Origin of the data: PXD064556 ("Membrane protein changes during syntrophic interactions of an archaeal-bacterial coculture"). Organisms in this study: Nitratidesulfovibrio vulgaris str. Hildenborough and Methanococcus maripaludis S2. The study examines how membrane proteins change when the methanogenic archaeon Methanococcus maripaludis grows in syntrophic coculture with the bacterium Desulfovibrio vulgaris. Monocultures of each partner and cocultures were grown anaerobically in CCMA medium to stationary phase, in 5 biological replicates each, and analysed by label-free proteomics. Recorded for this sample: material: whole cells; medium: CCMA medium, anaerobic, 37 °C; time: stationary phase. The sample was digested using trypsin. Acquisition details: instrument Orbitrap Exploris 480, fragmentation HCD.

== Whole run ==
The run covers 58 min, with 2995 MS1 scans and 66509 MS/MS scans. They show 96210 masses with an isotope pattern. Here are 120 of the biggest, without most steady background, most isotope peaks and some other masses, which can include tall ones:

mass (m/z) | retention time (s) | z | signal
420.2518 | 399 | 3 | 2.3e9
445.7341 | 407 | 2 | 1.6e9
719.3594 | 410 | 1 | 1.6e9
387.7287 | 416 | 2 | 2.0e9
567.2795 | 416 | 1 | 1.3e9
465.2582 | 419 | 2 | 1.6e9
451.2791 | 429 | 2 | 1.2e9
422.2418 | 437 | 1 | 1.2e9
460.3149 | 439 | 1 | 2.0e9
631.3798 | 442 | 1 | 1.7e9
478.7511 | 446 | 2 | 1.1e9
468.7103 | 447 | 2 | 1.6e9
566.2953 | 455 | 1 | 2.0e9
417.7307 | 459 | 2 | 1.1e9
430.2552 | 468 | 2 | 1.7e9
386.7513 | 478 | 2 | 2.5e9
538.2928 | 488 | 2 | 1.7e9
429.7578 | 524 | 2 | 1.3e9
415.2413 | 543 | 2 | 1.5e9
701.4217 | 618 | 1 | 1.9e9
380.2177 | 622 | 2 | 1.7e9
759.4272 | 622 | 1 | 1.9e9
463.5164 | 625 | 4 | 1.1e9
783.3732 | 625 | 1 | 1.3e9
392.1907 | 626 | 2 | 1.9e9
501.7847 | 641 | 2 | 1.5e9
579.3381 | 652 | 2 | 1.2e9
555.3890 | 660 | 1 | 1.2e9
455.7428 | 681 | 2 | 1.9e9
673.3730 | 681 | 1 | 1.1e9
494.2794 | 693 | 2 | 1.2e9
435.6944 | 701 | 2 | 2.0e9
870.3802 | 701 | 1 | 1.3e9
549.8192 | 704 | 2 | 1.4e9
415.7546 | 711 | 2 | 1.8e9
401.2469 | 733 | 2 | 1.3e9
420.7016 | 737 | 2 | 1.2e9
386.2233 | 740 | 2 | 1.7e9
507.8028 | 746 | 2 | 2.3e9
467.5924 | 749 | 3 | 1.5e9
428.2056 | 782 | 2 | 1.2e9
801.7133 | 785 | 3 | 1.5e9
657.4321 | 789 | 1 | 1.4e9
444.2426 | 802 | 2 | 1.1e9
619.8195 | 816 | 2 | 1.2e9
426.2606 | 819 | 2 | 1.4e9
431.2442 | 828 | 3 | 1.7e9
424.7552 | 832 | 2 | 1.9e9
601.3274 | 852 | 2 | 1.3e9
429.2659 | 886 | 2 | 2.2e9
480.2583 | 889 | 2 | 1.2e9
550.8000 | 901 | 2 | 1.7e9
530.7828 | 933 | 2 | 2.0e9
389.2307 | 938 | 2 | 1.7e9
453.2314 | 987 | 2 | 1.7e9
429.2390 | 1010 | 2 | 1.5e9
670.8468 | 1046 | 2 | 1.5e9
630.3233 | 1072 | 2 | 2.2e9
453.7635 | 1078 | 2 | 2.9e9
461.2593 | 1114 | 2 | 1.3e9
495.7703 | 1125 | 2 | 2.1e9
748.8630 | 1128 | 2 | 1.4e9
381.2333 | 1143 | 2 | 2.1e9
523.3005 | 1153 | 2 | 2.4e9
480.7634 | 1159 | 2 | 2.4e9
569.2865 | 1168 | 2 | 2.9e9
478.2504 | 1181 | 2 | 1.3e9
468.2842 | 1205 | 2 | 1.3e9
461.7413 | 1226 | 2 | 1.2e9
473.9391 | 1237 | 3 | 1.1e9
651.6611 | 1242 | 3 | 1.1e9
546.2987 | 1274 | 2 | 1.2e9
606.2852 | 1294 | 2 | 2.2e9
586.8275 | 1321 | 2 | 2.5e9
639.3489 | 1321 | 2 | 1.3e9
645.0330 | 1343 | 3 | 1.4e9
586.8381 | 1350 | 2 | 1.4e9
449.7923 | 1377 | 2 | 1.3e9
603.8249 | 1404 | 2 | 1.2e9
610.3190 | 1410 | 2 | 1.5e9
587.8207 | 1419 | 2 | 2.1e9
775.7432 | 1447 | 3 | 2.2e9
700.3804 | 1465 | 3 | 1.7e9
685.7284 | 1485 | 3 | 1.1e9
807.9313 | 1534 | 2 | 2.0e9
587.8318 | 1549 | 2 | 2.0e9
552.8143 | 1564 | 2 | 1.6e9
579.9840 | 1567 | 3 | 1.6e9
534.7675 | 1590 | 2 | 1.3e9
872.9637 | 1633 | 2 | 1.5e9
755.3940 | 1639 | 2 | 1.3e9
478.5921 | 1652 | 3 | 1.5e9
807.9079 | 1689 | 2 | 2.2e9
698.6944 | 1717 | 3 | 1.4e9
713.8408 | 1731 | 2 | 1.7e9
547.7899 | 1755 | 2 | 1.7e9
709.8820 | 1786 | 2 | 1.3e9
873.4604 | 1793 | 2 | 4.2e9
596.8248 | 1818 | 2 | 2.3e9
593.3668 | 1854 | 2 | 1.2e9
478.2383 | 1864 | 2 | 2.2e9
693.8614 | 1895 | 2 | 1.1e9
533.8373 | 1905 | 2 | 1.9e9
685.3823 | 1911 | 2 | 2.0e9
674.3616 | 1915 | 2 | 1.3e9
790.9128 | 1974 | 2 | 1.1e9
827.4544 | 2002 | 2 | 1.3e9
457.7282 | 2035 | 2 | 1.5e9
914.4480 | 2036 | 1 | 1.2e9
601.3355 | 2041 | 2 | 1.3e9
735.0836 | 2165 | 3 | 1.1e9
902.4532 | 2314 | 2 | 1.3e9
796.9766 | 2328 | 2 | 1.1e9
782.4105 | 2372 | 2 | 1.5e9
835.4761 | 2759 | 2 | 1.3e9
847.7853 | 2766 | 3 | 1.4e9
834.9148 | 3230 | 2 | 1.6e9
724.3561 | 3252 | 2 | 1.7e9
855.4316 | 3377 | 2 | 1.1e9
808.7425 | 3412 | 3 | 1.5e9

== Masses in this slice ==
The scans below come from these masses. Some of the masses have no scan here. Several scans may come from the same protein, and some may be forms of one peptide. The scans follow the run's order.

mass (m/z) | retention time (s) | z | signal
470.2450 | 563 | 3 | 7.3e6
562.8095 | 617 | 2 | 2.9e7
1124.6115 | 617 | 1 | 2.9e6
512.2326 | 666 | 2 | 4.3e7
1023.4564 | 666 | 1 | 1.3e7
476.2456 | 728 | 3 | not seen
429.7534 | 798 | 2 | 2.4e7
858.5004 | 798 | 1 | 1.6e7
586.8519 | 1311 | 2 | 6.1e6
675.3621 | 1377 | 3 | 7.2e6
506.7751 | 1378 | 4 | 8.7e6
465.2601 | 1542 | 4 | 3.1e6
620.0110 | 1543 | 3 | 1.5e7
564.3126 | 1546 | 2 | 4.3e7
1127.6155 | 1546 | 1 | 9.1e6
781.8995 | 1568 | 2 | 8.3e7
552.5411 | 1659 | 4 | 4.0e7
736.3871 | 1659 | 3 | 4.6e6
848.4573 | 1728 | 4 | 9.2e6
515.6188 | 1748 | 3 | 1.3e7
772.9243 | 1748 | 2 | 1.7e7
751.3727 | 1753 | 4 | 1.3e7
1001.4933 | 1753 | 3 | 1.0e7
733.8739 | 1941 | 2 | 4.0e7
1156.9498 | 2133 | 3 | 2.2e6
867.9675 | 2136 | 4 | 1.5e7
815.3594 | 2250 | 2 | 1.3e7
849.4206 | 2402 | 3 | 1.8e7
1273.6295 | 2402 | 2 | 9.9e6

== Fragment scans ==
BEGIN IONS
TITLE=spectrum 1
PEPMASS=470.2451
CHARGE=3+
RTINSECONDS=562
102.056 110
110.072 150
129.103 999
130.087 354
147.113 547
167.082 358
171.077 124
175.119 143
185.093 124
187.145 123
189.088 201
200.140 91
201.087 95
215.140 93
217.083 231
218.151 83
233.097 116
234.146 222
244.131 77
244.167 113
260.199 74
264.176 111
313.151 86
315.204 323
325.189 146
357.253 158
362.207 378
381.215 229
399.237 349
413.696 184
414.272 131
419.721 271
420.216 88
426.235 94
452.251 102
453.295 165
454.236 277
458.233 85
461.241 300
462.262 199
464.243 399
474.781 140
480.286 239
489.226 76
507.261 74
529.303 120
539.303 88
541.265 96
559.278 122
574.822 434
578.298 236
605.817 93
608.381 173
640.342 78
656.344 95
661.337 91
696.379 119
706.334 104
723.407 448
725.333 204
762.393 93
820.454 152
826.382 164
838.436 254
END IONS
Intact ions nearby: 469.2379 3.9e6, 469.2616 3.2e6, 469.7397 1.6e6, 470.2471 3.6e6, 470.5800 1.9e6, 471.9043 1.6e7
Peptide candidates:
1. EMAEKYKDVPAK - 99%
Source protein: FeS cluster assembly protein SufB (sufB, A0A2L1CCF2, Methanococcus maripaludis)
Annotation: y(1) 147.113, y(2) 218.151, y(3) 315.204, y(4) 414.272, y(5) 529.303, y(7) 820.454, y(8)++ 474.781, y(9)++ 539.303, y(10)++ 574.822, y(11)++ 640.342, y(1)-H2O 129.103, y(1)-NH3 130.087, y(2)-H2O 200.140, b(8)-H2O++ 489.226, a(1) 102.056, a(2) 233.097, prec-H2O+++ 464.243

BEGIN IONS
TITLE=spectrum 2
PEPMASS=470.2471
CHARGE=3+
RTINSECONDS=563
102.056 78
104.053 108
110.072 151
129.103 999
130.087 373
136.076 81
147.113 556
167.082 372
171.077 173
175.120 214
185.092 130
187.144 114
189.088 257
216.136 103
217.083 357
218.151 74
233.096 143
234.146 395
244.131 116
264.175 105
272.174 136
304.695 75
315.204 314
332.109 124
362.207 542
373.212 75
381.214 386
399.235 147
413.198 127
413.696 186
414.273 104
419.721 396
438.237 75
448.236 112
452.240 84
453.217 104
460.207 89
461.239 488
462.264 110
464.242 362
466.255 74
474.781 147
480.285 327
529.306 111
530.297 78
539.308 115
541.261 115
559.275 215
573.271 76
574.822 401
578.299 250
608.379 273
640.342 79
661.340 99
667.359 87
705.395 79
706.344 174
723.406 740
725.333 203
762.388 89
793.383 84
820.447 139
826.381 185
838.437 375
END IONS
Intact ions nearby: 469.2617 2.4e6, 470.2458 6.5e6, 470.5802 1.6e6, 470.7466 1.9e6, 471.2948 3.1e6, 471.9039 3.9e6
Same precursor as scan 1 and at about the same time. Shared peaks include that scan's y(1), y(2), y(3), y(4), y(8)++, y(9)++, y(10)++ and y(11)++.
Peptide candidates:
1. EMAEKYKDVPAK - 99%
Source protein: FeS cluster assembly protein SufB (sufB, A0A2L1CCF2, Methanococcus maripaludis)
Annotation: y(1) 147.113, y(2) 218.151, y(3) 315.204, y(4) 414.273, y(8)++ 474.781, y(9)++ 539.308, y(10)++ 574.822, y(11)++ 640.342, y(1)-H2O 129.103, y(1)-NH3 130.087, y(9)-H2O++ 530.297, a(1) 102.056, a(2) 233.096, prec-H2O+++ 464.242, immonium M 104.053, immonium Y 136.076

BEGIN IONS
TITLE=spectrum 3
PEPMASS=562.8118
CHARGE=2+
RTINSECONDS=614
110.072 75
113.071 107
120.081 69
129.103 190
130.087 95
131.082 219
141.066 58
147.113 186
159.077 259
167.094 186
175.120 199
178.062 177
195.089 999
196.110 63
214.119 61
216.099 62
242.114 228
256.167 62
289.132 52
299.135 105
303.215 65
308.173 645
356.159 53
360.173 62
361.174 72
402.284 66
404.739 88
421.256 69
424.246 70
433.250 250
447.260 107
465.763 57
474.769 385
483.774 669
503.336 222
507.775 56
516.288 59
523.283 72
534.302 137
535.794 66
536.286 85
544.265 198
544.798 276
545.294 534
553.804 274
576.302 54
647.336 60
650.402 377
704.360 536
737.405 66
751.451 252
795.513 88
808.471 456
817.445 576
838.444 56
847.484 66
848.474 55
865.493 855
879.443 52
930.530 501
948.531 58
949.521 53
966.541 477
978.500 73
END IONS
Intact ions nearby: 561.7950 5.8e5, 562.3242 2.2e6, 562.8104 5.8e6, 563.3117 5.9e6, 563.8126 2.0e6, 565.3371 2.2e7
Peptide candidates:
1. GHLIGAESNVK - 99%
Source protein: FeS cluster assembly protein SufB (sufB, A0A2L1CCF2, Methanococcus maripaludis)
Annotation: y(1) 147.113, y(4) 447.260, y(5) 576.302, y(6) 647.336, y(7) 704.360, y(8) 817.445, y(9) 930.530, y(9)++ 465.763, y(10)++ 534.302, b(2) 195.089, b(3) 308.173, b(4) 421.256, b(9) 879.443, b(10) 978.500, y(1)-H2O 129.103, y(1)-NH3 130.087, a(2) 167.094, prec-H2O++ 553.804, immonium H 110.072
Apparently also in the isolation window: GTTGGTFTVRK, charge 2, m/z 562.81; its peaks: b(2) 159.077, y(2) 303.215, y(3) 402.284, y(5) 650.402, y(6) 751.451, y(7) 808.471, y(8) 865.493, y(9) 966.541

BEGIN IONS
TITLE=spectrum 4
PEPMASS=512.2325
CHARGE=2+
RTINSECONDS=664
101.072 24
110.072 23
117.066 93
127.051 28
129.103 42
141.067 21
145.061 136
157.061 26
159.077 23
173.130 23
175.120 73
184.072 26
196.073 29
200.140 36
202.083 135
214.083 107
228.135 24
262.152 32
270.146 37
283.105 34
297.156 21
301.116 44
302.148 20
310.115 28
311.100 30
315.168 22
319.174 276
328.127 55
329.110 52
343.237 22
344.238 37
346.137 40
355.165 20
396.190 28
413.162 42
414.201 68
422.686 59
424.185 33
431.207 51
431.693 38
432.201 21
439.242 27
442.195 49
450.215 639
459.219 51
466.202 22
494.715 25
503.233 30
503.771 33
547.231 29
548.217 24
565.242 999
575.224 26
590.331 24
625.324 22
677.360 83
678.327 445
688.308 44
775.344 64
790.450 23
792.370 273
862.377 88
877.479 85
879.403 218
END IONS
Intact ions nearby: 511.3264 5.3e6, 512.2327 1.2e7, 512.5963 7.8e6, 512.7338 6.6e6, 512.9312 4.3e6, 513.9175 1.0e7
Peptide candidates:
1. GSSNLDMGSR - 99%
Source protein: FeS cluster assembly protein SufB (sufB, A0A2L1CCF2, Methanococcus maripaludis)
Annotation: y(1) 175.120, y(2) 262.152, y(3) 319.174, y(4) 450.215, y(5) 565.242, y(6) 678.327, y(7) 792.370, y(8) 879.403, b(2) 145.061, b(4) 346.137, b(5) 459.219, y(3)-NH3 302.148, y(4)-H2O 432.201, y(5)-H2O 547.231, y(5)-NH3 548.217, y(7)-NH3 775.344, y(8)-NH3 862.377, y(8)-NH3++ 431.693, b(2)-H2O 127.051, b(3)-H2O 214.083, b(4)-H2O 328.127, b(4)-NH3 329.110, b(5)-NH3 442.195, a(2) 117.066, SN-H2O internal 184.072, NL-CO internal 200.140, SN internal 202.083, NL internal 228.135, SNL-H2O internal 297.156, SNL internal 315.168
Apparently also in the isolation window: GTQGDTVSISSEAKR, charge 3, m/z 512.60; its peaks: b(2) 159.077, y(5) 590.331, y(6) 677.360, y(7) 790.450, y(8) 877.479

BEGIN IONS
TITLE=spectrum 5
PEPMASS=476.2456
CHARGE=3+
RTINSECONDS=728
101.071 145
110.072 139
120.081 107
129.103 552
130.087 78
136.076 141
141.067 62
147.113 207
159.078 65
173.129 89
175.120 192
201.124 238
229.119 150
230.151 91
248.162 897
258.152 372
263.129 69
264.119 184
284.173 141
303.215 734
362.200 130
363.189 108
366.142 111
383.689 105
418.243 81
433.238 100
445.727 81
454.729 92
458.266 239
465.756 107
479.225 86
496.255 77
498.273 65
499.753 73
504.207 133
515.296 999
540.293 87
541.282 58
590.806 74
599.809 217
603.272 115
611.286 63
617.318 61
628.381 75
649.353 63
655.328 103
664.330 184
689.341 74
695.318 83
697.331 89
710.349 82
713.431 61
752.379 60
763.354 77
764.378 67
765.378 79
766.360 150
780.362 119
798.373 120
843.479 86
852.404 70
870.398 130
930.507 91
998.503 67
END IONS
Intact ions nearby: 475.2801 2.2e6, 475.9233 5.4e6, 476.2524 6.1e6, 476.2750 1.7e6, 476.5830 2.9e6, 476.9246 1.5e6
Peptide candidates:
1. VESLKDLNEDHK - 99%
Source protein: FeS cluster assembly protein SufB (sufB, A0A2L1CCF2, Methanococcus maripaludis)
Annotation: y(1) 147.113, y(2) 284.173, y(7) 870.398, y(8) 998.503, y(8)++ 499.753, y(10)++ 599.809, y(11)++ 664.330, b(2) 229.119, y(1)-H2O 129.103, y(1)-NH3 130.087, y(10)-H2O++ 590.806, b(6)-NH3 655.328, a(2) 201.124, immonium H 110.072

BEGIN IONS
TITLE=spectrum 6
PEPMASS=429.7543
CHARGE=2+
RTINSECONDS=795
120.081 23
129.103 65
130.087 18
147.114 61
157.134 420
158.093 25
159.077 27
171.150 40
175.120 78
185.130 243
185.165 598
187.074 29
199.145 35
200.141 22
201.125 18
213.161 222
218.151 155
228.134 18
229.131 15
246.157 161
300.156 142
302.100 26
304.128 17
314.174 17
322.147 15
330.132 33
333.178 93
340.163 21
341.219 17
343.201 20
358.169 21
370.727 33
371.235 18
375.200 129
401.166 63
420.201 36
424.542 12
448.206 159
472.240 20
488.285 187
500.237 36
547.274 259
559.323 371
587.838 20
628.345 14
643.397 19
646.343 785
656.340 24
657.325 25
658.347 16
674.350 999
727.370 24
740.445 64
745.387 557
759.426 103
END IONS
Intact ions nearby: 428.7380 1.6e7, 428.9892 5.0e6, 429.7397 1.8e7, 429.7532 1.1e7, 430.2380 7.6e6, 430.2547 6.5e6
Peptide candidates:
1. VIVVDDAK - 99%
Source protein: FeS cluster assembly protein SufB (sufB, A0A2L1CCF2, Methanococcus maripaludis)
Annotation: y(1) 147.114, y(2) 218.151, y(3) 333.178, y(4) 448.206, y(5) 547.274, y(6) 646.343, y(7) 759.426, b(2) 213.161, y(1)-H2O 129.103, y(1)-NH3 130.087, y(2)-H2O 200.141, y(2)-NH3 201.125, a(2) 185.165, DDA internal 302.100, VVD internal 314.174, VDD internal 330.132, VDDA internal 401.166

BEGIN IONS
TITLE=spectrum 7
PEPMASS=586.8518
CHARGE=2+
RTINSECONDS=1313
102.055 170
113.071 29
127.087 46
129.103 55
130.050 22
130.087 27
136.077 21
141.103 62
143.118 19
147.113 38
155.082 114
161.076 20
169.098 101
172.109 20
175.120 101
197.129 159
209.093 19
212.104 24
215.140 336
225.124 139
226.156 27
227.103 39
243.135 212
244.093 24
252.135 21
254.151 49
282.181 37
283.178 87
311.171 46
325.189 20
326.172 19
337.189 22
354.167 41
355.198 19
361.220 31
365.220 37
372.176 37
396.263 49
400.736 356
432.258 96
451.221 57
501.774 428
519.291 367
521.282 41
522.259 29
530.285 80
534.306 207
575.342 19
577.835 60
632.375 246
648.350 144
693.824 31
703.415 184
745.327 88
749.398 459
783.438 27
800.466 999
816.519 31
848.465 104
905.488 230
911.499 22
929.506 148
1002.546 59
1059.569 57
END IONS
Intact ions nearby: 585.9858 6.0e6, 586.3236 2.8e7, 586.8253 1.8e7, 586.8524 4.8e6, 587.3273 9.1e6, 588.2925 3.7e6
Peptide candidates:
1. ENLLKVESLK - 90%
Source protein: FeS cluster assembly protein SufB (sufB, A0A2L1CCF2, Methanococcus maripaludis)
Annotation: y(1) 147.113, y(5) 575.342, y(7) 816.519, b(2) 244.093, y(1)-H2O 129.103, y(1)-NH3 130.087, a(1) 102.055, prec-H2O++ 577.835
Apparently also in the isolation window: LGPGVTNPYVR, charge 2, m/z 586.83; its peaks: y(1) 175.120, b(4) 325.189, y(4) 534.306, y(5) 648.350, y(6) 749.398, y(7) 848.465, y(8) 905.488

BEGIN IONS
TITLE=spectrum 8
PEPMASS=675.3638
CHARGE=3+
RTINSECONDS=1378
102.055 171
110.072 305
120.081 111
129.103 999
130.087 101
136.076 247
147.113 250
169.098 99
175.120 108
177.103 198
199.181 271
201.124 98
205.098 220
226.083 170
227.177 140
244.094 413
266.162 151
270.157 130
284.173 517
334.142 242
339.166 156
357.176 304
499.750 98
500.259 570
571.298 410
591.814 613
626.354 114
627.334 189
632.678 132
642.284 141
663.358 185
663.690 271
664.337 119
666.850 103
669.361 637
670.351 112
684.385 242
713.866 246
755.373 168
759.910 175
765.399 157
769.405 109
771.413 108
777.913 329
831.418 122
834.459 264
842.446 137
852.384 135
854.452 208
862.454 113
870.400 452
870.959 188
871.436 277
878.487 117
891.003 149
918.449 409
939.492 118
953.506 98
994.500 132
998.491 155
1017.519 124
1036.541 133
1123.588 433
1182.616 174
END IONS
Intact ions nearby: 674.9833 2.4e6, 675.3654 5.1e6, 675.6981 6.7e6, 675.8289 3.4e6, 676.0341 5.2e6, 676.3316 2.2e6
Compared with scan 5, this peptide measures about 597.35 Da heavier. Recurring here: that scan's y(1), y(2), y(7), y(8), y(8)++ and y(11)++.
Peptide candidates:
1. ENLLKVESLKDLNEDHK - 99%
Source protein: FeS cluster assembly protein SufB (sufB, A0A2L1CCF2, Methanococcus maripaludis)
Annotation: y(1) 147.113, y(2) 284.173, y(5) 642.284, y(6) 755.373, y(7) 870.400, y(8) 998.491, y(8)++ 499.750, y(11)++ 664.337, y(12)++ 713.866, y(13)++ 777.913, y(14)++ 834.459, y(15)++ 891.003, b(2) 244.094, b(3) 357.176, b(15)++ 870.959, b(16)++ 939.492, y(1)-H2O 129.103, y(1)-NH3 130.087, y(2)-H2O 266.162, y(7)-H2O 852.384, y(13)-NH3++ 769.405, b(2)-H2O 226.083, b(3)-H2O 339.166, b(11)-H2O++ 626.354, b(15)-NH3++ 862.454, a(1) 102.055, prec-H2O+++ 669.361, LL-CO internal 199.181, SL internal 201.124, LL internal 227.177, immonium H 110.072

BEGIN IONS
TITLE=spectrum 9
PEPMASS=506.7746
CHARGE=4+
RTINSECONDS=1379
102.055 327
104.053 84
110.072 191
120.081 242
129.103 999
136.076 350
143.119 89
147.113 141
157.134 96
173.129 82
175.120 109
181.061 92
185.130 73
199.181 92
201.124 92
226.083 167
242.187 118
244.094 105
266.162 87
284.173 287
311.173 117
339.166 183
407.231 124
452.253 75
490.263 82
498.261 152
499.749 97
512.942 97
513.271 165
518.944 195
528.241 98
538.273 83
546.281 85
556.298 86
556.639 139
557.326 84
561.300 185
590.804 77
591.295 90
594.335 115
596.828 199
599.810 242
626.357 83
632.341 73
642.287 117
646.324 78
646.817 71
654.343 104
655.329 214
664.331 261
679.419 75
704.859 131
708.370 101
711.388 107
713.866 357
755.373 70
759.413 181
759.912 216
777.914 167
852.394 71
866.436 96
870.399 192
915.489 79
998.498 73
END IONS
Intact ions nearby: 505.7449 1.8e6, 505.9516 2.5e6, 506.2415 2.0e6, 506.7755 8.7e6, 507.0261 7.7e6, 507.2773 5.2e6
The same neutral mass as scan 8, at another charge and at about the same time. The peaks in common include scan 8's y(5), y(6), y(7), y(8), y(8)++, y(11)++, y(12)++ and y(13)++.
Peptide candidates:
1. ENLLKVESLKDLNEDHK - 99%
Source protein: FeS cluster assembly protein SufB (sufB, A0A2L1CCF2, Methanococcus maripaludis)
Annotation: y(1) 147.113, y(2) 284.173, y(4) 528.241, y(5) 642.287, y(6) 755.373, y(7) 870.399, y(8) 998.498, y(8)++ 499.749, y(9)++ 556.298, y(10)++ 599.810, y(11)++ 664.331, y(12)++ 713.866, y(13)++ 777.914, y(13)+++ 518.944, y(14)+++ 556.639, y(15)+++ 594.335, b(2) 244.094, y(1)-H2O 129.103, y(2)-H2O 266.162, y(7)-H2O 852.394, y(10)-H2O++ 590.804, y(10)-NH3++ 591.295, y(11)-H2O++ 655.329, y(12)-H2O++ 704.859, b(2)-H2O 226.083, b(3)-H2O 339.166, b(4)-H2O 452.253, b(6)-H2O 679.419, b(11)-H2O++ 626.357, a(1) 102.055, SL-CO internal 173.129, SL internal 201.124, LK internal 242.187, immonium H 110.072

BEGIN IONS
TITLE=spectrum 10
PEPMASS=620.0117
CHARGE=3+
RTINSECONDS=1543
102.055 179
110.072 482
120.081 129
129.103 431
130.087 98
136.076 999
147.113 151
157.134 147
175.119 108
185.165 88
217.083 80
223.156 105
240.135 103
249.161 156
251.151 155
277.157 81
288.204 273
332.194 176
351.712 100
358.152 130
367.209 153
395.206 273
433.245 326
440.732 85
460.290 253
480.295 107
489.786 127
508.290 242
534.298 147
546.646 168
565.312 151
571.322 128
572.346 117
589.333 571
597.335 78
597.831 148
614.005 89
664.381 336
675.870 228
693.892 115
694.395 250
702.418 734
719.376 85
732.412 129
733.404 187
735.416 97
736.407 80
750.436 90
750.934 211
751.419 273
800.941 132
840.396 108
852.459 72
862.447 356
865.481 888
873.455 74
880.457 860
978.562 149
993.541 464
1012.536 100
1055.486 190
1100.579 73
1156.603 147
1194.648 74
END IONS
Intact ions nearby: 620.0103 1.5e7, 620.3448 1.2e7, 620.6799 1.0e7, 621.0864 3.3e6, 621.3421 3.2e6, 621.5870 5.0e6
Peptide candidates:
1. SGLHLGVSEIYLEKNAK - 99%
Source protein: FeS cluster assembly protein SufB (sufB, A0A2L1CCF2, Methanococcus maripaludis)
Annotation: y(1) 147.113, y(3) 332.194, y(4) 460.290, y(5) 589.333, y(6) 702.418, y(6)++ 351.712, y(7) 865.481, y(7)++ 433.245, y(8) 978.562, y(8)++ 489.786, y(10) 1194.648, y(10)++ 597.831, y(12)++ 675.870, y(13)++ 732.412, y(14)++ 800.941, y(14)+++ 534.298, b(4) 395.206, b(5) 508.290, b(6) 565.312, b(7) 664.381, b(8) 751.419, b(9) 880.457, b(9)++ 440.732, b(10) 993.541, b(11) 1156.603, y(1)-H2O 129.103, y(1)-NH3 130.087, y(5)-H2O 571.322, b(3)-H2O 240.135, b(8)-H2O 733.404, b(8)-H2O++ 367.209, b(9)-H2O 862.447, a(5) 480.295, a(9) 852.459, prec-H2O+++ 614.005, SE internal 217.083, LH-CO internal 223.156, IY-CO internal 249.161, LH internal 251.151, IY internal 277.157, immonium E 102.055, immonium H 110.072, immonium Y 136.076

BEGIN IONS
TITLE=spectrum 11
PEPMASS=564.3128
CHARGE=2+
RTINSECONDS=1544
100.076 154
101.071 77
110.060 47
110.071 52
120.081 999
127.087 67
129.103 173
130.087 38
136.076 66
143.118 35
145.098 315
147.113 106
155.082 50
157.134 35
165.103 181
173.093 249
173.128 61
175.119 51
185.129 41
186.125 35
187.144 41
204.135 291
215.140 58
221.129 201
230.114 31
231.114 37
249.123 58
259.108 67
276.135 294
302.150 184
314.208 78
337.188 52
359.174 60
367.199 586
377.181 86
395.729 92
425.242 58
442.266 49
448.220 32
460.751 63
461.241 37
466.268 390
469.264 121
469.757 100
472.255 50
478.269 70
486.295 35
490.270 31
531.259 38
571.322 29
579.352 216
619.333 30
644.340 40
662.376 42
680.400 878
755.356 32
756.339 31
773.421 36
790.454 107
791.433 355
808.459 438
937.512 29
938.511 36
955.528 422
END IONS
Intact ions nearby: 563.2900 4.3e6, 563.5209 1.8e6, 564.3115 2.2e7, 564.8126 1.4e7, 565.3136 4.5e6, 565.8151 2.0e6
Peptide candidates:
1. ATFQTIVYGK - 99%
Source protein: FeS cluster assembly protein SufB (sufB, A0A2L1CCF2, Methanococcus maripaludis)
Annotation: y(1) 147.113, y(2) 204.135, y(3) 367.199, y(4) 466.268, y(5) 579.352, y(6) 680.400, y(7) 808.459, y(8) 955.528, y(8)++ 478.269, b(2) 173.093, b(4) 448.220, y(1)-H2O 129.103, y(1)-NH3 130.087, y(2)-H2O 186.125, y(7)-H2O 790.454, y(7)-NH3 791.433, y(7)-H2O++ 395.729, y(8)-H2O 937.512, y(8)-H2O++ 469.264, y(8)-NH3++ 469.757, b(2)-H2O 155.082, b(3)-H2O 302.150, b(5)-H2O 531.259, b(6)-H2O 644.340, a(2) 145.098, TI-CO internal 187.144, TI internal 215.140, TF-CO internal 221.129, QT internal 230.114, TF-H2O internal 231.114, TF internal 249.123, FQ internal 276.135, TIV internal 314.208, TFQ-H2O internal 359.174, TFQ internal 377.181, QTIV internal 442.266, FQTI internal 490.270, immonium Q 101.071, immonium F 120.081, immonium Y 136.076

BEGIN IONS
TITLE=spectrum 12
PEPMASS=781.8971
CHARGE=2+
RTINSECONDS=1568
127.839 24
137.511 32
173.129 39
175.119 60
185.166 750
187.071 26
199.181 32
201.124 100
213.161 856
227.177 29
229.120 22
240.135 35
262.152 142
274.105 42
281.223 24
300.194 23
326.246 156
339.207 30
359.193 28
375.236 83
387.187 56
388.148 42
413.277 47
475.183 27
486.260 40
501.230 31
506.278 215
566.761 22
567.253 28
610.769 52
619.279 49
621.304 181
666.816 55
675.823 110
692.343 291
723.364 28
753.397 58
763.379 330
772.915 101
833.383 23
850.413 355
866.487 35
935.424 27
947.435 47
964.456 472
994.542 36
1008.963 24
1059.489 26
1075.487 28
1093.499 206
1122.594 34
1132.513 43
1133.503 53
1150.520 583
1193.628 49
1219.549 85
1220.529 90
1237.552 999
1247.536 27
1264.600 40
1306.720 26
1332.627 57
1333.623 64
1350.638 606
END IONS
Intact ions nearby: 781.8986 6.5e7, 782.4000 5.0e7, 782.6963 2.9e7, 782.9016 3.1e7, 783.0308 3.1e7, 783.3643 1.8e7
Peptide candidates:
1. VILSGENSAADMISR - 99%
Source protein: FeS cluster assembly protein SufB (sufB, A0A2L1CCF2, Methanococcus maripaludis)
Annotation: y(1) 175.119, y(2) 262.152, y(3) 375.236, y(4) 506.278, y(5) 621.304, y(6) 692.343, y(7) 763.379, y(8) 850.413, y(9) 964.456, y(10) 1093.499, y(11) 1150.520, y(12) 1237.552, y(12)++ 619.279, y(13) 1350.638, y(13)++ 675.823, b(2) 213.161, b(3) 326.246, b(4) 413.277, y(8)-NH3 833.383, y(9)-NH3 947.435, y(10)-H2O 1075.487, y(11)-H2O 1132.513, y(11)-NH3 1133.503, y(11)-H2O++ 566.761, y(11)-NH3++ 567.253, y(12)-H2O 1219.549, y(12)-NH3 1220.529, y(12)-NH3++ 610.769, y(13)-H2O 1332.627, y(13)-H2O++ 666.816, y(14)-H2O++ 723.364, a(2) 185.166, LS-CO internal 173.129, GE internal 187.071, IL-CO internal 199.181, LS internal 201.124, IL internal 227.177, SGE internal 274.105, LSGE internal 387.187, SGEN internal 388.148, y(13)-H2O 13C 1333.623

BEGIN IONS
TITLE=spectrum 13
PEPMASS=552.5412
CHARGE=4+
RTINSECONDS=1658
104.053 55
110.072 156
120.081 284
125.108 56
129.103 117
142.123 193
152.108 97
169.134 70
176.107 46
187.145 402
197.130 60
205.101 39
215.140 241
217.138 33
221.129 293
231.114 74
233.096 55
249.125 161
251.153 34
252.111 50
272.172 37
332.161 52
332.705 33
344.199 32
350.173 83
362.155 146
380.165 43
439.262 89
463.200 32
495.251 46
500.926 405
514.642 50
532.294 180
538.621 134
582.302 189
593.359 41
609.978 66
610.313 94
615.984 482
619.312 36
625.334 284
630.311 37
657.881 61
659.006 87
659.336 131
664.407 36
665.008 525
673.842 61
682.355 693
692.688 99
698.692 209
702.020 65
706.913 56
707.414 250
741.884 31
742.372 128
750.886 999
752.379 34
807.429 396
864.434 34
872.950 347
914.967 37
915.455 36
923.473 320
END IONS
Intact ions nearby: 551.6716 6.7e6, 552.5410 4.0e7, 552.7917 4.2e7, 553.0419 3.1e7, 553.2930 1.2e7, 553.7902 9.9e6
Peptide candidates:
1. LTFTMIHNWGENVHVRPR - 99%
Source protein: FeS cluster assembly protein SufB (sufB, A0A2L1CCF2, Methanococcus maripaludis)
Annotation: y(2) 272.172, y(5) 664.407, y(5)++ 332.705, y(7)++ 439.262, y(9)++ 532.294, y(10)++ 625.334, y(11)++ 682.355, y(12)++ 750.886, y(12)+++ 500.926, y(13)++ 807.429, y(13)+++ 538.621, y(14)++ 872.950, y(14)+++ 582.302, y(15)++ 923.473, y(15)+++ 615.984, y(16)+++ 665.008, y(17)+++ 698.692, b(2) 215.140, y(11)-NH3++ 673.842, y(12)-H2O++ 741.884, y(12)-NH3++ 742.372, y(14)-NH3++ 864.434, y(15)-NH3++ 914.967, b(2)-H2O 197.130, b(3)-H2O 344.199, a(2) 187.145, TM-CO internal 205.101, TF-CO internal 221.129, TF-H2O internal 231.114, TM internal 233.096, TF internal 249.125, IH internal 251.153, HN internal 252.111, TFT-H2O internal 332.161, TFT internal 350.173, FTM-H2O internal 362.155, FTM internal 380.165, immonium M 104.053, immonium H 110.072, immonium F 120.081

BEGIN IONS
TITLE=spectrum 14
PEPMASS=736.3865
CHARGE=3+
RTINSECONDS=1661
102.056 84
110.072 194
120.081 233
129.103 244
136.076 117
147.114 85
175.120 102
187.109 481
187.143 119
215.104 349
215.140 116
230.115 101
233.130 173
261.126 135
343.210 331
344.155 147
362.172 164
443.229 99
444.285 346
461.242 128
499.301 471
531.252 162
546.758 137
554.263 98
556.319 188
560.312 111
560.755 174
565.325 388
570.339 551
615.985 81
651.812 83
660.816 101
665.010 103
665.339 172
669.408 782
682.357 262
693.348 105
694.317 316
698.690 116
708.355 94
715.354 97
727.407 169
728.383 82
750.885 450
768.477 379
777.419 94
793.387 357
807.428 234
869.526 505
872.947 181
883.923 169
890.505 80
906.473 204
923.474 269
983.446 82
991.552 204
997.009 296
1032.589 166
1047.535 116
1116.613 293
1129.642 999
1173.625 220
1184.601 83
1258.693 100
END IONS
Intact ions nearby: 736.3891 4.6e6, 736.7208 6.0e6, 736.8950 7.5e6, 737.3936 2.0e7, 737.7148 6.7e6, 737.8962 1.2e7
Same neutral mass as scan 13, in a different charge state and at about the same time. Shared peaks include scan 13's y(11)++, y(12)++, y(13)++, y(14)++, y(15)++, y(15)+++, y(16)+++ and y(17)+++.
Peptide candidates:
1. LTFTMIHNWGENVHVRPR - 90%
Source protein: FeS cluster assembly protein SufB (sufB, A0A2L1CCF2, Methanococcus maripaludis)
Annotation: y(1) 175.120, y(11)++ 682.357, y(12)++ 750.885, y(13)++ 807.428, y(14)++ 872.947, y(15)++ 923.474, y(15)+++ 615.985, y(16)++ 997.009, y(16)+++ 665.010, y(17)++ 1047.535, y(17)+++ 698.690, b(2) 215.140, a(2) 187.143, immonium E 102.056, immonium H 110.072, immonium F 120.081, y(16)+++ 13C 665.339
Apparently also in the isolation window: SGEVGHSLDTHVTLFADPSLK, charge 3, m/z 737.38; its peaks: y(1) 147.114, y(4) 444.285, y(7) 777.419, y(8) 890.505, b(10) 983.446, y(9) 991.552

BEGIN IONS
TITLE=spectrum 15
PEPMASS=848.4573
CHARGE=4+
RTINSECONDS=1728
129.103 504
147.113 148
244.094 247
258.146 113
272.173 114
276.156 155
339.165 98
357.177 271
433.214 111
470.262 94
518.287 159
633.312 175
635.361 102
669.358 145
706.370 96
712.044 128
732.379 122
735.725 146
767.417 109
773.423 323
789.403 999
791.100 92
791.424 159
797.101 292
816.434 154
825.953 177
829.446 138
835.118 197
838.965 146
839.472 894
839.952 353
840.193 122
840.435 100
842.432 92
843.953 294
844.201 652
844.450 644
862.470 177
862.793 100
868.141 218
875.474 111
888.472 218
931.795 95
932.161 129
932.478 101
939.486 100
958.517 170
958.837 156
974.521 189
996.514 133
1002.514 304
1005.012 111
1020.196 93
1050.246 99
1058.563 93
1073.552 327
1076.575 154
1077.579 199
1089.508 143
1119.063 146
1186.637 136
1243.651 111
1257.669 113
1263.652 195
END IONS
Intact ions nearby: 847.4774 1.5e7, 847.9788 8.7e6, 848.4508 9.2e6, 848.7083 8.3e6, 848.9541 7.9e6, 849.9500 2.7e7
Relative to scan 8, the neutral mass is about 1366.73 Da heavier. Shared peaks include that scan's b(2), b(3), b(16)++ and y(1).
Peptide candidates:
1. ENLLKVESLKDLNEDHKQALANVGVDIEEK - 99%
Source protein: FeS cluster assembly protein SufB (sufB, A0A2L1CCF2, Methanococcus maripaludis)
Annotation: y(1) 147.113, y(2) 276.156, y(4) 518.287, y(5) 633.312, y(6) 732.379, y(7) 789.403, y(8) 888.472, y(9) 1002.514, y(10) 1073.552, y(11) 1186.637, y(12) 1257.669, y(15)++ 825.953, y(18)++ 1005.012, y(20)++ 1119.063, y(26)+++ 974.521, b(2) 244.094, b(3) 357.177, b(4) 470.262, b(11)++ 635.361, b(16)++ 939.486, b(17)+++ 669.358, b(18)+++ 712.044, b(19)+++ 735.725, b(20)+++ 773.423, b(21)+++ 797.101, b(22)+++ 835.118, b(23)+++ 868.141, b(26)+++ 958.517, y(1)-H2O 129.103, y(2)-H2O 258.146, b(3)-H2O 339.165, b(18)-H2O++ 1058.563, b(22)-NH3++ 1243.651, prec-H2O++++ 843.953, prec-NH3++++ 844.201, prec-NH3++++ 13C 844.450

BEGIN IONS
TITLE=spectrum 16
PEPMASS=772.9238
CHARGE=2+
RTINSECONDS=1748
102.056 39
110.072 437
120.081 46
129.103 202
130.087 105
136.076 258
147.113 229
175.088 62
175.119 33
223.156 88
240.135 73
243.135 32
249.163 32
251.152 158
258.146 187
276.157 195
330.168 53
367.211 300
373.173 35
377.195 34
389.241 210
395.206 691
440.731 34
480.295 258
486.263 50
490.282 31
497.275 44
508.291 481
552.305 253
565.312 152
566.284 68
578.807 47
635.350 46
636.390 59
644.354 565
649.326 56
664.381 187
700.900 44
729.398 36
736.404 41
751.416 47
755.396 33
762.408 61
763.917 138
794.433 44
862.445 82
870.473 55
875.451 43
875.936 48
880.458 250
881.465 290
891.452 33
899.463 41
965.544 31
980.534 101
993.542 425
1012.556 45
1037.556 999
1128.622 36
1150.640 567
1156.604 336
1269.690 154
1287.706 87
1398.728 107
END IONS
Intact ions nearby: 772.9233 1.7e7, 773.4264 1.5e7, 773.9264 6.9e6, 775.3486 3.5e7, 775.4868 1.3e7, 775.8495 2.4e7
Compared with scan 10, the neutral mass is about 313.18 Da lighter. Shared peaks include that scan's b(6), b(7), b(8), b(9), b(9)++, b(10), b(11) and y(1). Moved by the same mass, divided by the ion's charge: scan 10's y(5) to 276.157 (y(2) here), y(6) to 389.241 (y(3) here), y(7) to 552.305 (y(4) here), y(10) to 881.465 (y(7) here), y(14)++ to 644.354 (y(11)++ here).
Peptide candidates:
1. SGLHLGVSEIYLEK - 99%
Source protein: FeS cluster assembly protein SufB (sufB, A0A2L1CCF2, Methanococcus maripaludis)
Annotation: y(1) 147.113, y(2) 276.157, y(3) 389.241, y(4) 552.305, y(6) 794.433, y(7) 881.465, y(8) 980.534, y(9) 1037.556, y(10) 1150.640, y(11) 1287.706, y(11)++ 644.354, y(12)++ 700.900, b(3) 258.146, b(4) 395.206, b(5) 508.291, b(6) 565.312, b(7) 664.381, b(8) 751.416, b(9) 880.458, b(9)++ 440.731, b(10) 993.542, b(10)++ 497.275, b(11) 1156.604, b(11)++ 578.807, b(12) 1269.690, b(12)++ 635.350, b(13) 1398.728, y(1)-H2O 129.103, y(1)-NH3 130.087, b(3)-H2O 240.135, b(4)-H2O 377.195, b(5)-H2O 490.282, b(9)-H2O 862.445, a(4) 367.211, a(5) 480.295, a(7) 636.390, a(10) 965.544, prec-H2O++ 763.917, LH-CO internal 223.156, EI internal 243.135, LH internal 251.152, SEI internal 330.168, GVSE internal 373.173, immonium E 102.056, immonium H 110.072, immonium Y 136.076

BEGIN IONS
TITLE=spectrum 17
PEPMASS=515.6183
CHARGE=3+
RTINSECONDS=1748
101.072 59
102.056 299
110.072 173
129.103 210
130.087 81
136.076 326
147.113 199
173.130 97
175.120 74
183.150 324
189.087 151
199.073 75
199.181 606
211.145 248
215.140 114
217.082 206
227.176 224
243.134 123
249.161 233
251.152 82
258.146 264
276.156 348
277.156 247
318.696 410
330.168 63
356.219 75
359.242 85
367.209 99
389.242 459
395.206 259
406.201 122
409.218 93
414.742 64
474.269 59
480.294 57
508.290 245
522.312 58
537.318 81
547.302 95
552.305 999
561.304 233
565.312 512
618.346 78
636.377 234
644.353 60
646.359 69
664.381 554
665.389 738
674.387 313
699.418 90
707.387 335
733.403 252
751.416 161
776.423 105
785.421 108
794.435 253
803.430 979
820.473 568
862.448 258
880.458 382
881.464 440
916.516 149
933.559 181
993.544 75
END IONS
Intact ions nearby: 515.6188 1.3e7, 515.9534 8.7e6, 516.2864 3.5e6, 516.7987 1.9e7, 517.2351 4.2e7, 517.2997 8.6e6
Same neutral mass as scan 16, at another charge and at about the same time. Shared peaks include scan 16's b(10), y(1), y(2), y(3), y(4), y(6), y(7) and y(11)++.
Peptide candidates:
1. SGLHLGVSEIYLEK - 99%
Source protein: FeS cluster assembly protein SufB (sufB, A0A2L1CCF2, Methanococcus maripaludis)
Annotation: y(1) 147.113, y(2) 276.156, y(3) 389.242, y(4) 552.305, y(5) 665.389, y(6) 794.435, y(7) 881.464, y(11)++ 644.353, b(3) 258.146, b(4) 395.206, b(5) 508.290, b(6) 565.312, b(7) 664.381, b(8) 751.416, b(9) 880.458, b(10) 993.544, y(1)-H2O 129.103, y(1)-NH3 130.087, y(6)-H2O 776.423, b(6)-H2O 547.302, b(8)-H2O 733.403, b(8)-H2O++ 367.209, b(9)-H2O 862.448, a(5) 480.294, a(6) 537.318, SE-CO internal 189.087, SE-H2O internal 199.073, EI-CO internal 215.140, SE internal 217.082, EI internal 243.134, IY-CO internal 249.161, LH internal 251.152, IY internal 277.156, SEI internal 330.168, EIY internal 406.201, immonium E 102.056, immonium H 110.072, immonium Y 136.076
Apparently also in the isolation window: IIELSDALR, charge 2, m/z 515.30; its peaks: y(1) 175.120, b(2) 227.176, b(3) 356.219, y(3) 359.242, y(4) 474.269, y(5) 561.304, y(6) 674.387, y(7) 803.430, y(8) 916.516

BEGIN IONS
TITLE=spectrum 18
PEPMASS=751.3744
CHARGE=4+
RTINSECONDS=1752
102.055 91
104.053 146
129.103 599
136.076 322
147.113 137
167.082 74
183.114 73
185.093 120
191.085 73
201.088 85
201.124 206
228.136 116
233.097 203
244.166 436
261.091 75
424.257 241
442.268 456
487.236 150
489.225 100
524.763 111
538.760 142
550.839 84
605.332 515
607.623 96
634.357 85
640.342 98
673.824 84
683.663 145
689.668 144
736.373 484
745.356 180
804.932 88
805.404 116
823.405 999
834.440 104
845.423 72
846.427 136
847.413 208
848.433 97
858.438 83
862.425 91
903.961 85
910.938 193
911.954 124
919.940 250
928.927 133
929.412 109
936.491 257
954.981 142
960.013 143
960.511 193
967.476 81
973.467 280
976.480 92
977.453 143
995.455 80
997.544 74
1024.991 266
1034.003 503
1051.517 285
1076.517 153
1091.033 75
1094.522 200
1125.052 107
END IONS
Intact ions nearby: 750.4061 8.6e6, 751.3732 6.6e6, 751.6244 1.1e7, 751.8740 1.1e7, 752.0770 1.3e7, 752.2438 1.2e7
Peptide candidates:
1. EMAEKYKDVPAKFGEDIDLSMYPTPK - 99%
Source protein: FeS cluster assembly protein SufB (sufB, A0A2L1CCF2, Methanococcus maripaludis)
Annotation: y(1) 147.113, y(2) 244.166, y(4) 442.268, y(5) 605.332, y(6) 736.373, y(7) 823.405, y(8) 936.491, y(9) 1051.517, y(17)++ 954.981, y(21)+++ 805.404, b(2) 261.091, b(8) 995.455, b(9) 1094.522, b(15)++ 862.425, b(16)++ 919.940, b(17)++ 976.480, b(18)++ 1034.003, b(18)+++ 689.668, y(1)-H2O 129.103, y(4)-H2O 424.257, b(8)-H2O++ 489.225, b(9)-H2O 1076.517, b(9)-H2O++ 538.760, b(16)-H2O++ 910.938, b(17)-H2O++ 967.476, b(18)-H2O++ 1024.991, b(20)-H2O++ 1125.052, a(1) 102.055, a(2) 233.097, LS-H2O internal 183.114, AE internal 201.088, LS internal 201.124, immonium M 104.053, immonium Y 136.076

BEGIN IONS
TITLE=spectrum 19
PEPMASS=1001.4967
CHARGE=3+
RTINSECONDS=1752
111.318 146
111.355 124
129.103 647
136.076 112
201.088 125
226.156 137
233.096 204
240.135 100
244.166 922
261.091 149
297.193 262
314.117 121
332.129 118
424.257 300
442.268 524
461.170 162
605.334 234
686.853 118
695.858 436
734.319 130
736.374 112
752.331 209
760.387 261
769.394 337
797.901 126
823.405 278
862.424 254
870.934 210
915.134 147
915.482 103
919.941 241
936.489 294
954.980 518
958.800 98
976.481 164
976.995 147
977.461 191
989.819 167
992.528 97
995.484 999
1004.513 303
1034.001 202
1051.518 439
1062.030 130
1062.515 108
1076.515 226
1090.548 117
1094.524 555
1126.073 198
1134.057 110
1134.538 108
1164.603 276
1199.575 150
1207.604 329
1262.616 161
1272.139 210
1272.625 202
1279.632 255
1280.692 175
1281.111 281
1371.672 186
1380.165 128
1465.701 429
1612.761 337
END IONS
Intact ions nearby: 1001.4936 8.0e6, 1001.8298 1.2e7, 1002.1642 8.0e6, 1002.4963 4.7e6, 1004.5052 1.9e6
Same neutral mass as scan 18, at another charge and at about the same time. Recurring here: scan 18's y(2), y(4), y(5), y(6), y(7), y(8), y(9) and y(17)++.
Peptide candidates:
1. EMAEKYKDVPAKFGEDIDLSMYPTPK - 99%
Source protein: FeS cluster assembly protein SufB (sufB, A0A2L1CCF2, Methanococcus maripaludis)
Annotation: y(2) 244.166, y(4) 442.268, y(5) 605.334, y(6) 736.374, y(7) 823.405, y(8) 936.489, y(9) 1051.518, y(10) 1164.603, y(11) 1279.632, y(13) 1465.701, y(14) 1612.761, y(15)++ 870.934, y(17)++ 954.980, y(18)++ 1004.513, y(19)++ 1062.030, y(20)++ 1126.073, y(21)++ 1207.604, b(2) 261.091, b(3) 332.129, b(4) 461.170, b(6) 752.331, b(9) 1094.524, b(11) 1262.616, b(12)++ 695.858, b(13)++ 769.394, b(14)++ 797.901, b(15)++ 862.424, b(16)++ 919.941, b(17)++ 976.481, b(18)++ 1034.001, b(19)++ 1090.548, b(20)++ 1134.057, b(21)++ 1199.575, b(22)++ 1281.111, b(24)++ 1380.165, y(1)-H2O 129.103, y(2)-H2O 226.156, y(4)-H2O 424.257, b(3)-H2O 314.117, b(6)-H2O 734.319, b(9)-H2O 1076.515, b(12)-H2O++ 686.853, b(13)-H2O++ 760.387, a(2) 233.096, prec-H2O+++ 995.484, AE internal 201.088, PAK internal 297.193, immonium Y 136.076

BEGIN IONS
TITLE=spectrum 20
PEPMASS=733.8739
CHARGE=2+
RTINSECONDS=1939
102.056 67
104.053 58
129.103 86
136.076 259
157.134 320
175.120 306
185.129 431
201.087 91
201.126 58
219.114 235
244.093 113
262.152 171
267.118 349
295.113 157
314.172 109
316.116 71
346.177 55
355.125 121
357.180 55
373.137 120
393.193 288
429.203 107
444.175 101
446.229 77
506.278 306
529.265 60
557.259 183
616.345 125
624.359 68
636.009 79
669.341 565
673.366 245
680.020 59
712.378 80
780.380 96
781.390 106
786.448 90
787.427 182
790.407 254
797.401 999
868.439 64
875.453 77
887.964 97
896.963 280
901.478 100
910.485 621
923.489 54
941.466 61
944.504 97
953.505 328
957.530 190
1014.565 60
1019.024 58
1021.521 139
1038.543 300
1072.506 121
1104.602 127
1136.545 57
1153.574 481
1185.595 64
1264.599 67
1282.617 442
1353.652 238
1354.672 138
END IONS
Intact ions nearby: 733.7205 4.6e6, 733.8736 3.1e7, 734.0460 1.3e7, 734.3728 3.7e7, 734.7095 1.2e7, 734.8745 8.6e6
Peptide candidates:
1. IAEDQIQYLMSR - 99%
Source protein: FeS cluster assembly protein SufB (sufB, A0A2L1CCF2, Methanococcus maripaludis)
Annotation: y(1) 175.120, y(2) 262.152, y(3) 393.193, y(4) 506.278, y(5) 669.341, y(6) 797.401, y(7) 910.485, y(8) 1038.543, y(9) 1153.574, y(10) 1282.617, y(11) 1353.652, b(2) 185.129, b(3) 314.172, b(4) 429.203, b(5) 557.259, y(8)-NH3 1021.521, y(9)-NH3 1136.545, y(10)-H2O 1264.599, a(2) 157.134, a(5) 529.265, AE internal 201.087, DQ internal 244.093, AED internal 316.116, EDQ-H2O internal 355.125, DQI internal 357.180, EDQ internal 373.137, AEDQ internal 444.175, immonium E 102.056, immonium M 104.053, immonium Y 136.076
Apparently also in the isolation window: KVSEVGPDEMILDIGPATATR, charge 3, m/z 733.72; its peaks: y(6) 616.345, y(7) 673.366, y(8) 786.448, y(9) 901.478, b(9) 941.466, y(10) 1014.565, b(10) 1072.506, b(11) 1185.595

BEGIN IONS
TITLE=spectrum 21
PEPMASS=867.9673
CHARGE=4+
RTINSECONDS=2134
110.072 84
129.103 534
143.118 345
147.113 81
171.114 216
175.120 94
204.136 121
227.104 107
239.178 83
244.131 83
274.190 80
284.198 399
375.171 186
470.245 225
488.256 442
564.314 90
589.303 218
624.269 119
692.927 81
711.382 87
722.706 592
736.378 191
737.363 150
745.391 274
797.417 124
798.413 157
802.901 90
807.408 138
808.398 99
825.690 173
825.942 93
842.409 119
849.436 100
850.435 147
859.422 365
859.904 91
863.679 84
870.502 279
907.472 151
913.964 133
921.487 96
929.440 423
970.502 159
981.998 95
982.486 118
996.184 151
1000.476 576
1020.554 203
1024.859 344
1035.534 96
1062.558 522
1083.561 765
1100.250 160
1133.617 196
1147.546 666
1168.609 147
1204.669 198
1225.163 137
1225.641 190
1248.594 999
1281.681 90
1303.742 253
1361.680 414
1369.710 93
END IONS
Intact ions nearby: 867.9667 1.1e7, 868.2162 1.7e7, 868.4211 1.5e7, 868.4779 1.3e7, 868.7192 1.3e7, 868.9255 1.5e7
Peptide candidates:
1. GLILSNDGHILAVPELEAEKTDLELSHEAAVGK - 99%
Source protein: FeS cluster assembly protein SufB (sufB, A0A2L1CCF2, Methanococcus maripaludis)
Annotation: y(1) 147.113, y(2) 204.136, y(7) 711.382, y(8) 798.413, y(13) 1369.710, y(16)++ 849.436, y(17)++ 913.964, y(18)++ 970.502, y(20)++ 1083.561, y(20)+++ 722.706, y(22)++ 1168.609, y(23)++ 1225.163, y(24)++ 1281.681, y(29)+++ 1024.859, y(30)+++ 1062.558, y(31)+++ 1100.250, b(2) 171.114, b(3) 284.198, b(9) 907.472, b(10) 1020.554, b(12) 1204.669, b(13) 1303.742, y(1)-H2O 129.103, a(2) 143.118, PE internal 227.104, immonium H 110.072
Apparently also in the isolation window: MDKLTFASYDEFLR, charge 2, m/z 868.42; its peaks: y(1) 175.120, b(3) 375.171, b(4) 488.256, y(4) 564.314, b(5) 589.303, b(6) 736.378, b(7) 807.408, y(6) 842.409, y(7) 929.440, y(8) 1000.476, y(9) 1147.546, y(10) 1248.594, y(11) 1361.680

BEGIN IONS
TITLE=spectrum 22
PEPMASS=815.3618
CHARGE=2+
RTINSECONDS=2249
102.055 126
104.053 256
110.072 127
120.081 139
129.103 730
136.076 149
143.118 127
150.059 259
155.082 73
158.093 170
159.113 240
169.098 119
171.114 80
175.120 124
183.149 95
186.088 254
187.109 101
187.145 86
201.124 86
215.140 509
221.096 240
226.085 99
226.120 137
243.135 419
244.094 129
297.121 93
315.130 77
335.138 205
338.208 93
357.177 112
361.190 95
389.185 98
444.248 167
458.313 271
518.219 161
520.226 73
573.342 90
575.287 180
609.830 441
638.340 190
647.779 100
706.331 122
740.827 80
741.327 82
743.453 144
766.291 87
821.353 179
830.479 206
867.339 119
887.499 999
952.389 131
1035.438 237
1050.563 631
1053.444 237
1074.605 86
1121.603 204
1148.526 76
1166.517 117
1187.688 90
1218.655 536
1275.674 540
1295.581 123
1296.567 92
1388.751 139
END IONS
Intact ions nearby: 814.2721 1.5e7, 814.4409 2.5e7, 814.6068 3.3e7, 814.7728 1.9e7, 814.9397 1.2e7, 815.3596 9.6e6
Peptide candidates:
1. SVKEMMDMTLENAM - 99%
Source protein: FeS cluster assembly protein SufB (sufB, A0A2L1CCF2, Methanococcus maripaludis)
Annotation: y(1) 150.059, y(2) 221.096, y(3) 335.138, b(2) 187.109, b(4) 444.248, b(5) 575.287, b(6) 706.331, b(7) 821.353, b(8) 952.389, b(9) 1053.444, b(10) 1166.517, b(11) 1295.581, b(13)++ 740.827, b(2)-H2O 169.098, b(9)-H2O 1035.438, b(9)-H2O++ 518.219, b(10)-H2O 1148.526, a(2) 159.113, ENA-H2O internal 297.121, ENA internal 315.130, LEN internal 357.177, KEM internal 389.185, KEMM internal 520.226, immonium E 102.055, immonium M 104.053, b(13)++ 13C 741.327
Apparently also in the isolation window: EILGPAYGSGLDGILR, charge 2, m/z 815.95; its peaks: y(1) 175.120, b(2) 243.135, y(4) 458.313, y(8) 830.479, y(9) 887.499, y(10) 1050.563, y(11) 1121.603, y(12) 1218.655, y(13) 1275.674, y(14) 1388.751

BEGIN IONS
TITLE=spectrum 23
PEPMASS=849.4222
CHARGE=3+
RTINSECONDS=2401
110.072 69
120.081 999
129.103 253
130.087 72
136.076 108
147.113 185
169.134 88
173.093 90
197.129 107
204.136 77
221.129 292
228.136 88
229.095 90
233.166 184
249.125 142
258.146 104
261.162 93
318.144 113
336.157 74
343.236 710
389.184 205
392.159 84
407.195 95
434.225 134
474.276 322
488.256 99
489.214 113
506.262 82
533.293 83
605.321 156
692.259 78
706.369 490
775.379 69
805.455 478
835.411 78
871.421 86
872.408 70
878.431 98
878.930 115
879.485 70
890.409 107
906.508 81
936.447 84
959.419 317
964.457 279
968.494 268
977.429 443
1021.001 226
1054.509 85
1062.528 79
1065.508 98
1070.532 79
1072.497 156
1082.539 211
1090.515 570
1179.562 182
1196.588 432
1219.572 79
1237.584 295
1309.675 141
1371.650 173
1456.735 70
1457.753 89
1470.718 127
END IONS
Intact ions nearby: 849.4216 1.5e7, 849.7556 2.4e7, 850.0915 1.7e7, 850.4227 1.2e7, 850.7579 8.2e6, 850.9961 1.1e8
Peptide candidates:
1. TAIKMDDDSIFINNYVTMMPVK - 99%
Source protein: FeS cluster assembly protein SufB (sufB, A0A2L1CCF2, Methanococcus maripaludis)
Annotation: y(1) 147.113, y(3) 343.236, y(4) 474.276, y(5) 605.321, y(6) 706.369, y(8) 968.494, y(9) 1082.539, y(10) 1196.588, y(11) 1309.675, y(12) 1456.735, b(2) 173.093, b(7) 775.379, b(8) 890.409, b(9) 977.429, b(9)++ 489.214, b(10) 1090.515, b(11) 1237.584, b(15)++ 871.421, y(1)-H2O 129.103, y(1)-NH3 130.087, y(9)-NH3 1065.508, y(10)-NH3 1179.562, b(9)-H2O 959.419, b(10)-H2O 1072.497, b(11)-H2O 1219.572, PV-CO internal 169.134, PV internal 197.129, IN internal 228.136, NN internal 229.095, IF-CO internal 233.166, IF internal 261.162, NNY internal 392.159, IKMD internal 488.256, immonium F 120.081, immonium Y 136.076

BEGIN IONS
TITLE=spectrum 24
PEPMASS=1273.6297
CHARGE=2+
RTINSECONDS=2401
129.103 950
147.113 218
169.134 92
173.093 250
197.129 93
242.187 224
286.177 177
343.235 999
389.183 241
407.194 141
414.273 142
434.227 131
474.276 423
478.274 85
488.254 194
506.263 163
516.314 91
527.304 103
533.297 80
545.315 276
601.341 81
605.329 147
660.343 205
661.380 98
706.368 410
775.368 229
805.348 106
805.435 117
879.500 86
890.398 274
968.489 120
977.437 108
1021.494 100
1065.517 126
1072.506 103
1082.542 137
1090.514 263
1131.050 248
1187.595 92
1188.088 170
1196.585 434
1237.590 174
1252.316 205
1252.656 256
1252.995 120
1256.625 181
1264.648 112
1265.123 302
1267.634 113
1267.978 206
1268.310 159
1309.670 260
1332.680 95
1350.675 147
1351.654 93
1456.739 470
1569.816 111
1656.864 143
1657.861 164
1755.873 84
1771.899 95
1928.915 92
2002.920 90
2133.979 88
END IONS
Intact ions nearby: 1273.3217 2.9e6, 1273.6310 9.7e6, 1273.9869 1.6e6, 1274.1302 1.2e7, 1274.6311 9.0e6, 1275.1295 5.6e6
Same neutral mass as scan 23, in a different charge state and at about the same time. Shared peaks include that scan's y(3), y(4), y(6), y(8), y(9), y(10), y(11) and y(12).
Peptide candidates:
1. TAIKMDDDSIFINNYVTMMPVK - 99%
Source protein: FeS cluster assembly protein SufB (sufB, A0A2L1CCF2, Methanococcus maripaludis)
Annotation: y(1) 147.113, y(3) 343.235, y(4) 474.276, y(6) 706.368, y(7) 805.435, y(8) 968.489, y(9) 1082.542, y(10) 1196.585, y(11) 1309.670, y(12) 1456.739, y(13) 1569.816, y(14) 1656.864, y(15) 1771.899, y(19)++ 1131.050, y(20)++ 1187.595, b(2) 173.093, b(3) 286.177, b(4) 414.273, b(5) 545.315, b(6) 660.343, b(7) 775.368, b(8) 890.398, b(9) 977.437, b(10) 1090.514, b(11) 1237.590, b(12) 1350.675, y(1)-H2O 129.103, y(9)-NH3 1065.517, b(5)-H2O 527.304, b(10)-H2O 1072.506, prec-NH3++ 1265.123, PV-CO internal 169.134, PV internal 197.129, IK internal 242.187, IKMD internal 488.254, y(20)++ 13C 1188.088, y(14) 13C 1657.861

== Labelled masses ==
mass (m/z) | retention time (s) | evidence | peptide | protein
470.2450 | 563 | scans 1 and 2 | EMAEKYKDVPAK | sufB
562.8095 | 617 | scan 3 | GHLIGAESNVK | sufB
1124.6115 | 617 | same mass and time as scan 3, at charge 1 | GHLIGAESNVK | sufB
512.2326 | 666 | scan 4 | GSSNLDMGSR | sufB
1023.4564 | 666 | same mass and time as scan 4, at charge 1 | GSSNLDMGSR | sufB
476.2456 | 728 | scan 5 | VESLKDLNEDHK | sufB
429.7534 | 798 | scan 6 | VIVVDDAK | sufB
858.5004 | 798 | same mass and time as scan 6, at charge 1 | VIVVDDAK | sufB
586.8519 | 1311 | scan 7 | ENLLKVESLK | sufB
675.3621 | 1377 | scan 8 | ENLLKVESLKDLNEDHK | sufB
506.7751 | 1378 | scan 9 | ENLLKVESLKDLNEDHK | sufB
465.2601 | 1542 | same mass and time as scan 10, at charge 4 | SGLHLGVSEIYLEKNAK | sufB
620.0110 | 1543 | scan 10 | SGLHLGVSEIYLEKNAK | sufB
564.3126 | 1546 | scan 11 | ATFQTIVYGK | sufB
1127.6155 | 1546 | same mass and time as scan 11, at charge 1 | ATFQTIVYGK | sufB
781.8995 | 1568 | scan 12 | VILSGENSAADMISR | sufB
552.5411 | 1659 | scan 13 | LTFTMIHNWGENVHVRPR | sufB
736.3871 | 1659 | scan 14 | LTFTMIHNWGENVHVRPR | sufB
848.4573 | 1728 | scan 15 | ENLLKVESLKDLNEDHKQALANVGVDIEEK | sufB
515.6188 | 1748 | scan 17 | SGLHLGVSEIYLEK | sufB
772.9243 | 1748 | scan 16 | SGLHLGVSEIYLEK | sufB
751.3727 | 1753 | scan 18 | EMAEKYKDVPAKFGEDIDLSMYPTPK | sufB
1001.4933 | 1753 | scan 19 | EMAEKYKDVPAKFGEDIDLSMYPTPK | sufB
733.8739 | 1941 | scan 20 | IAEDQIQYLMSR | sufB
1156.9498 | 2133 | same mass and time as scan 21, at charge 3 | GLILSNDGHILAVPELEAEKTDLELSHEAAVGK | sufB
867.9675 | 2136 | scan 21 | GLILSNDGHILAVPELEAEKTDLELSHEAAVGK | sufB
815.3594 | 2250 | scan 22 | SVKEMMDMTLENAM | sufB
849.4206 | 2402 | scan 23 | TAIKMDDDSIFINNYVTMMPVK | sufB
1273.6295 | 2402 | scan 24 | TAIKMDDDSIFINNYVTMMPVK | sufB

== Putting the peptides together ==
- Scans 1, 2, 3, 4, 5, 6, 7, 8, 9, 10, 11, 12, 13, 14, 15, 16, 17, 18, 19, 20, 21, 22, 23 and 24: 18 peptides of FeS cluster assembly protein SufB (sufB, A0A2L1CCF2, Methanococcus maripaludis). These scans cover residues 12-67, 184-240, 257-299, 304-314, 321-365 and 395-408 of its 408 residues.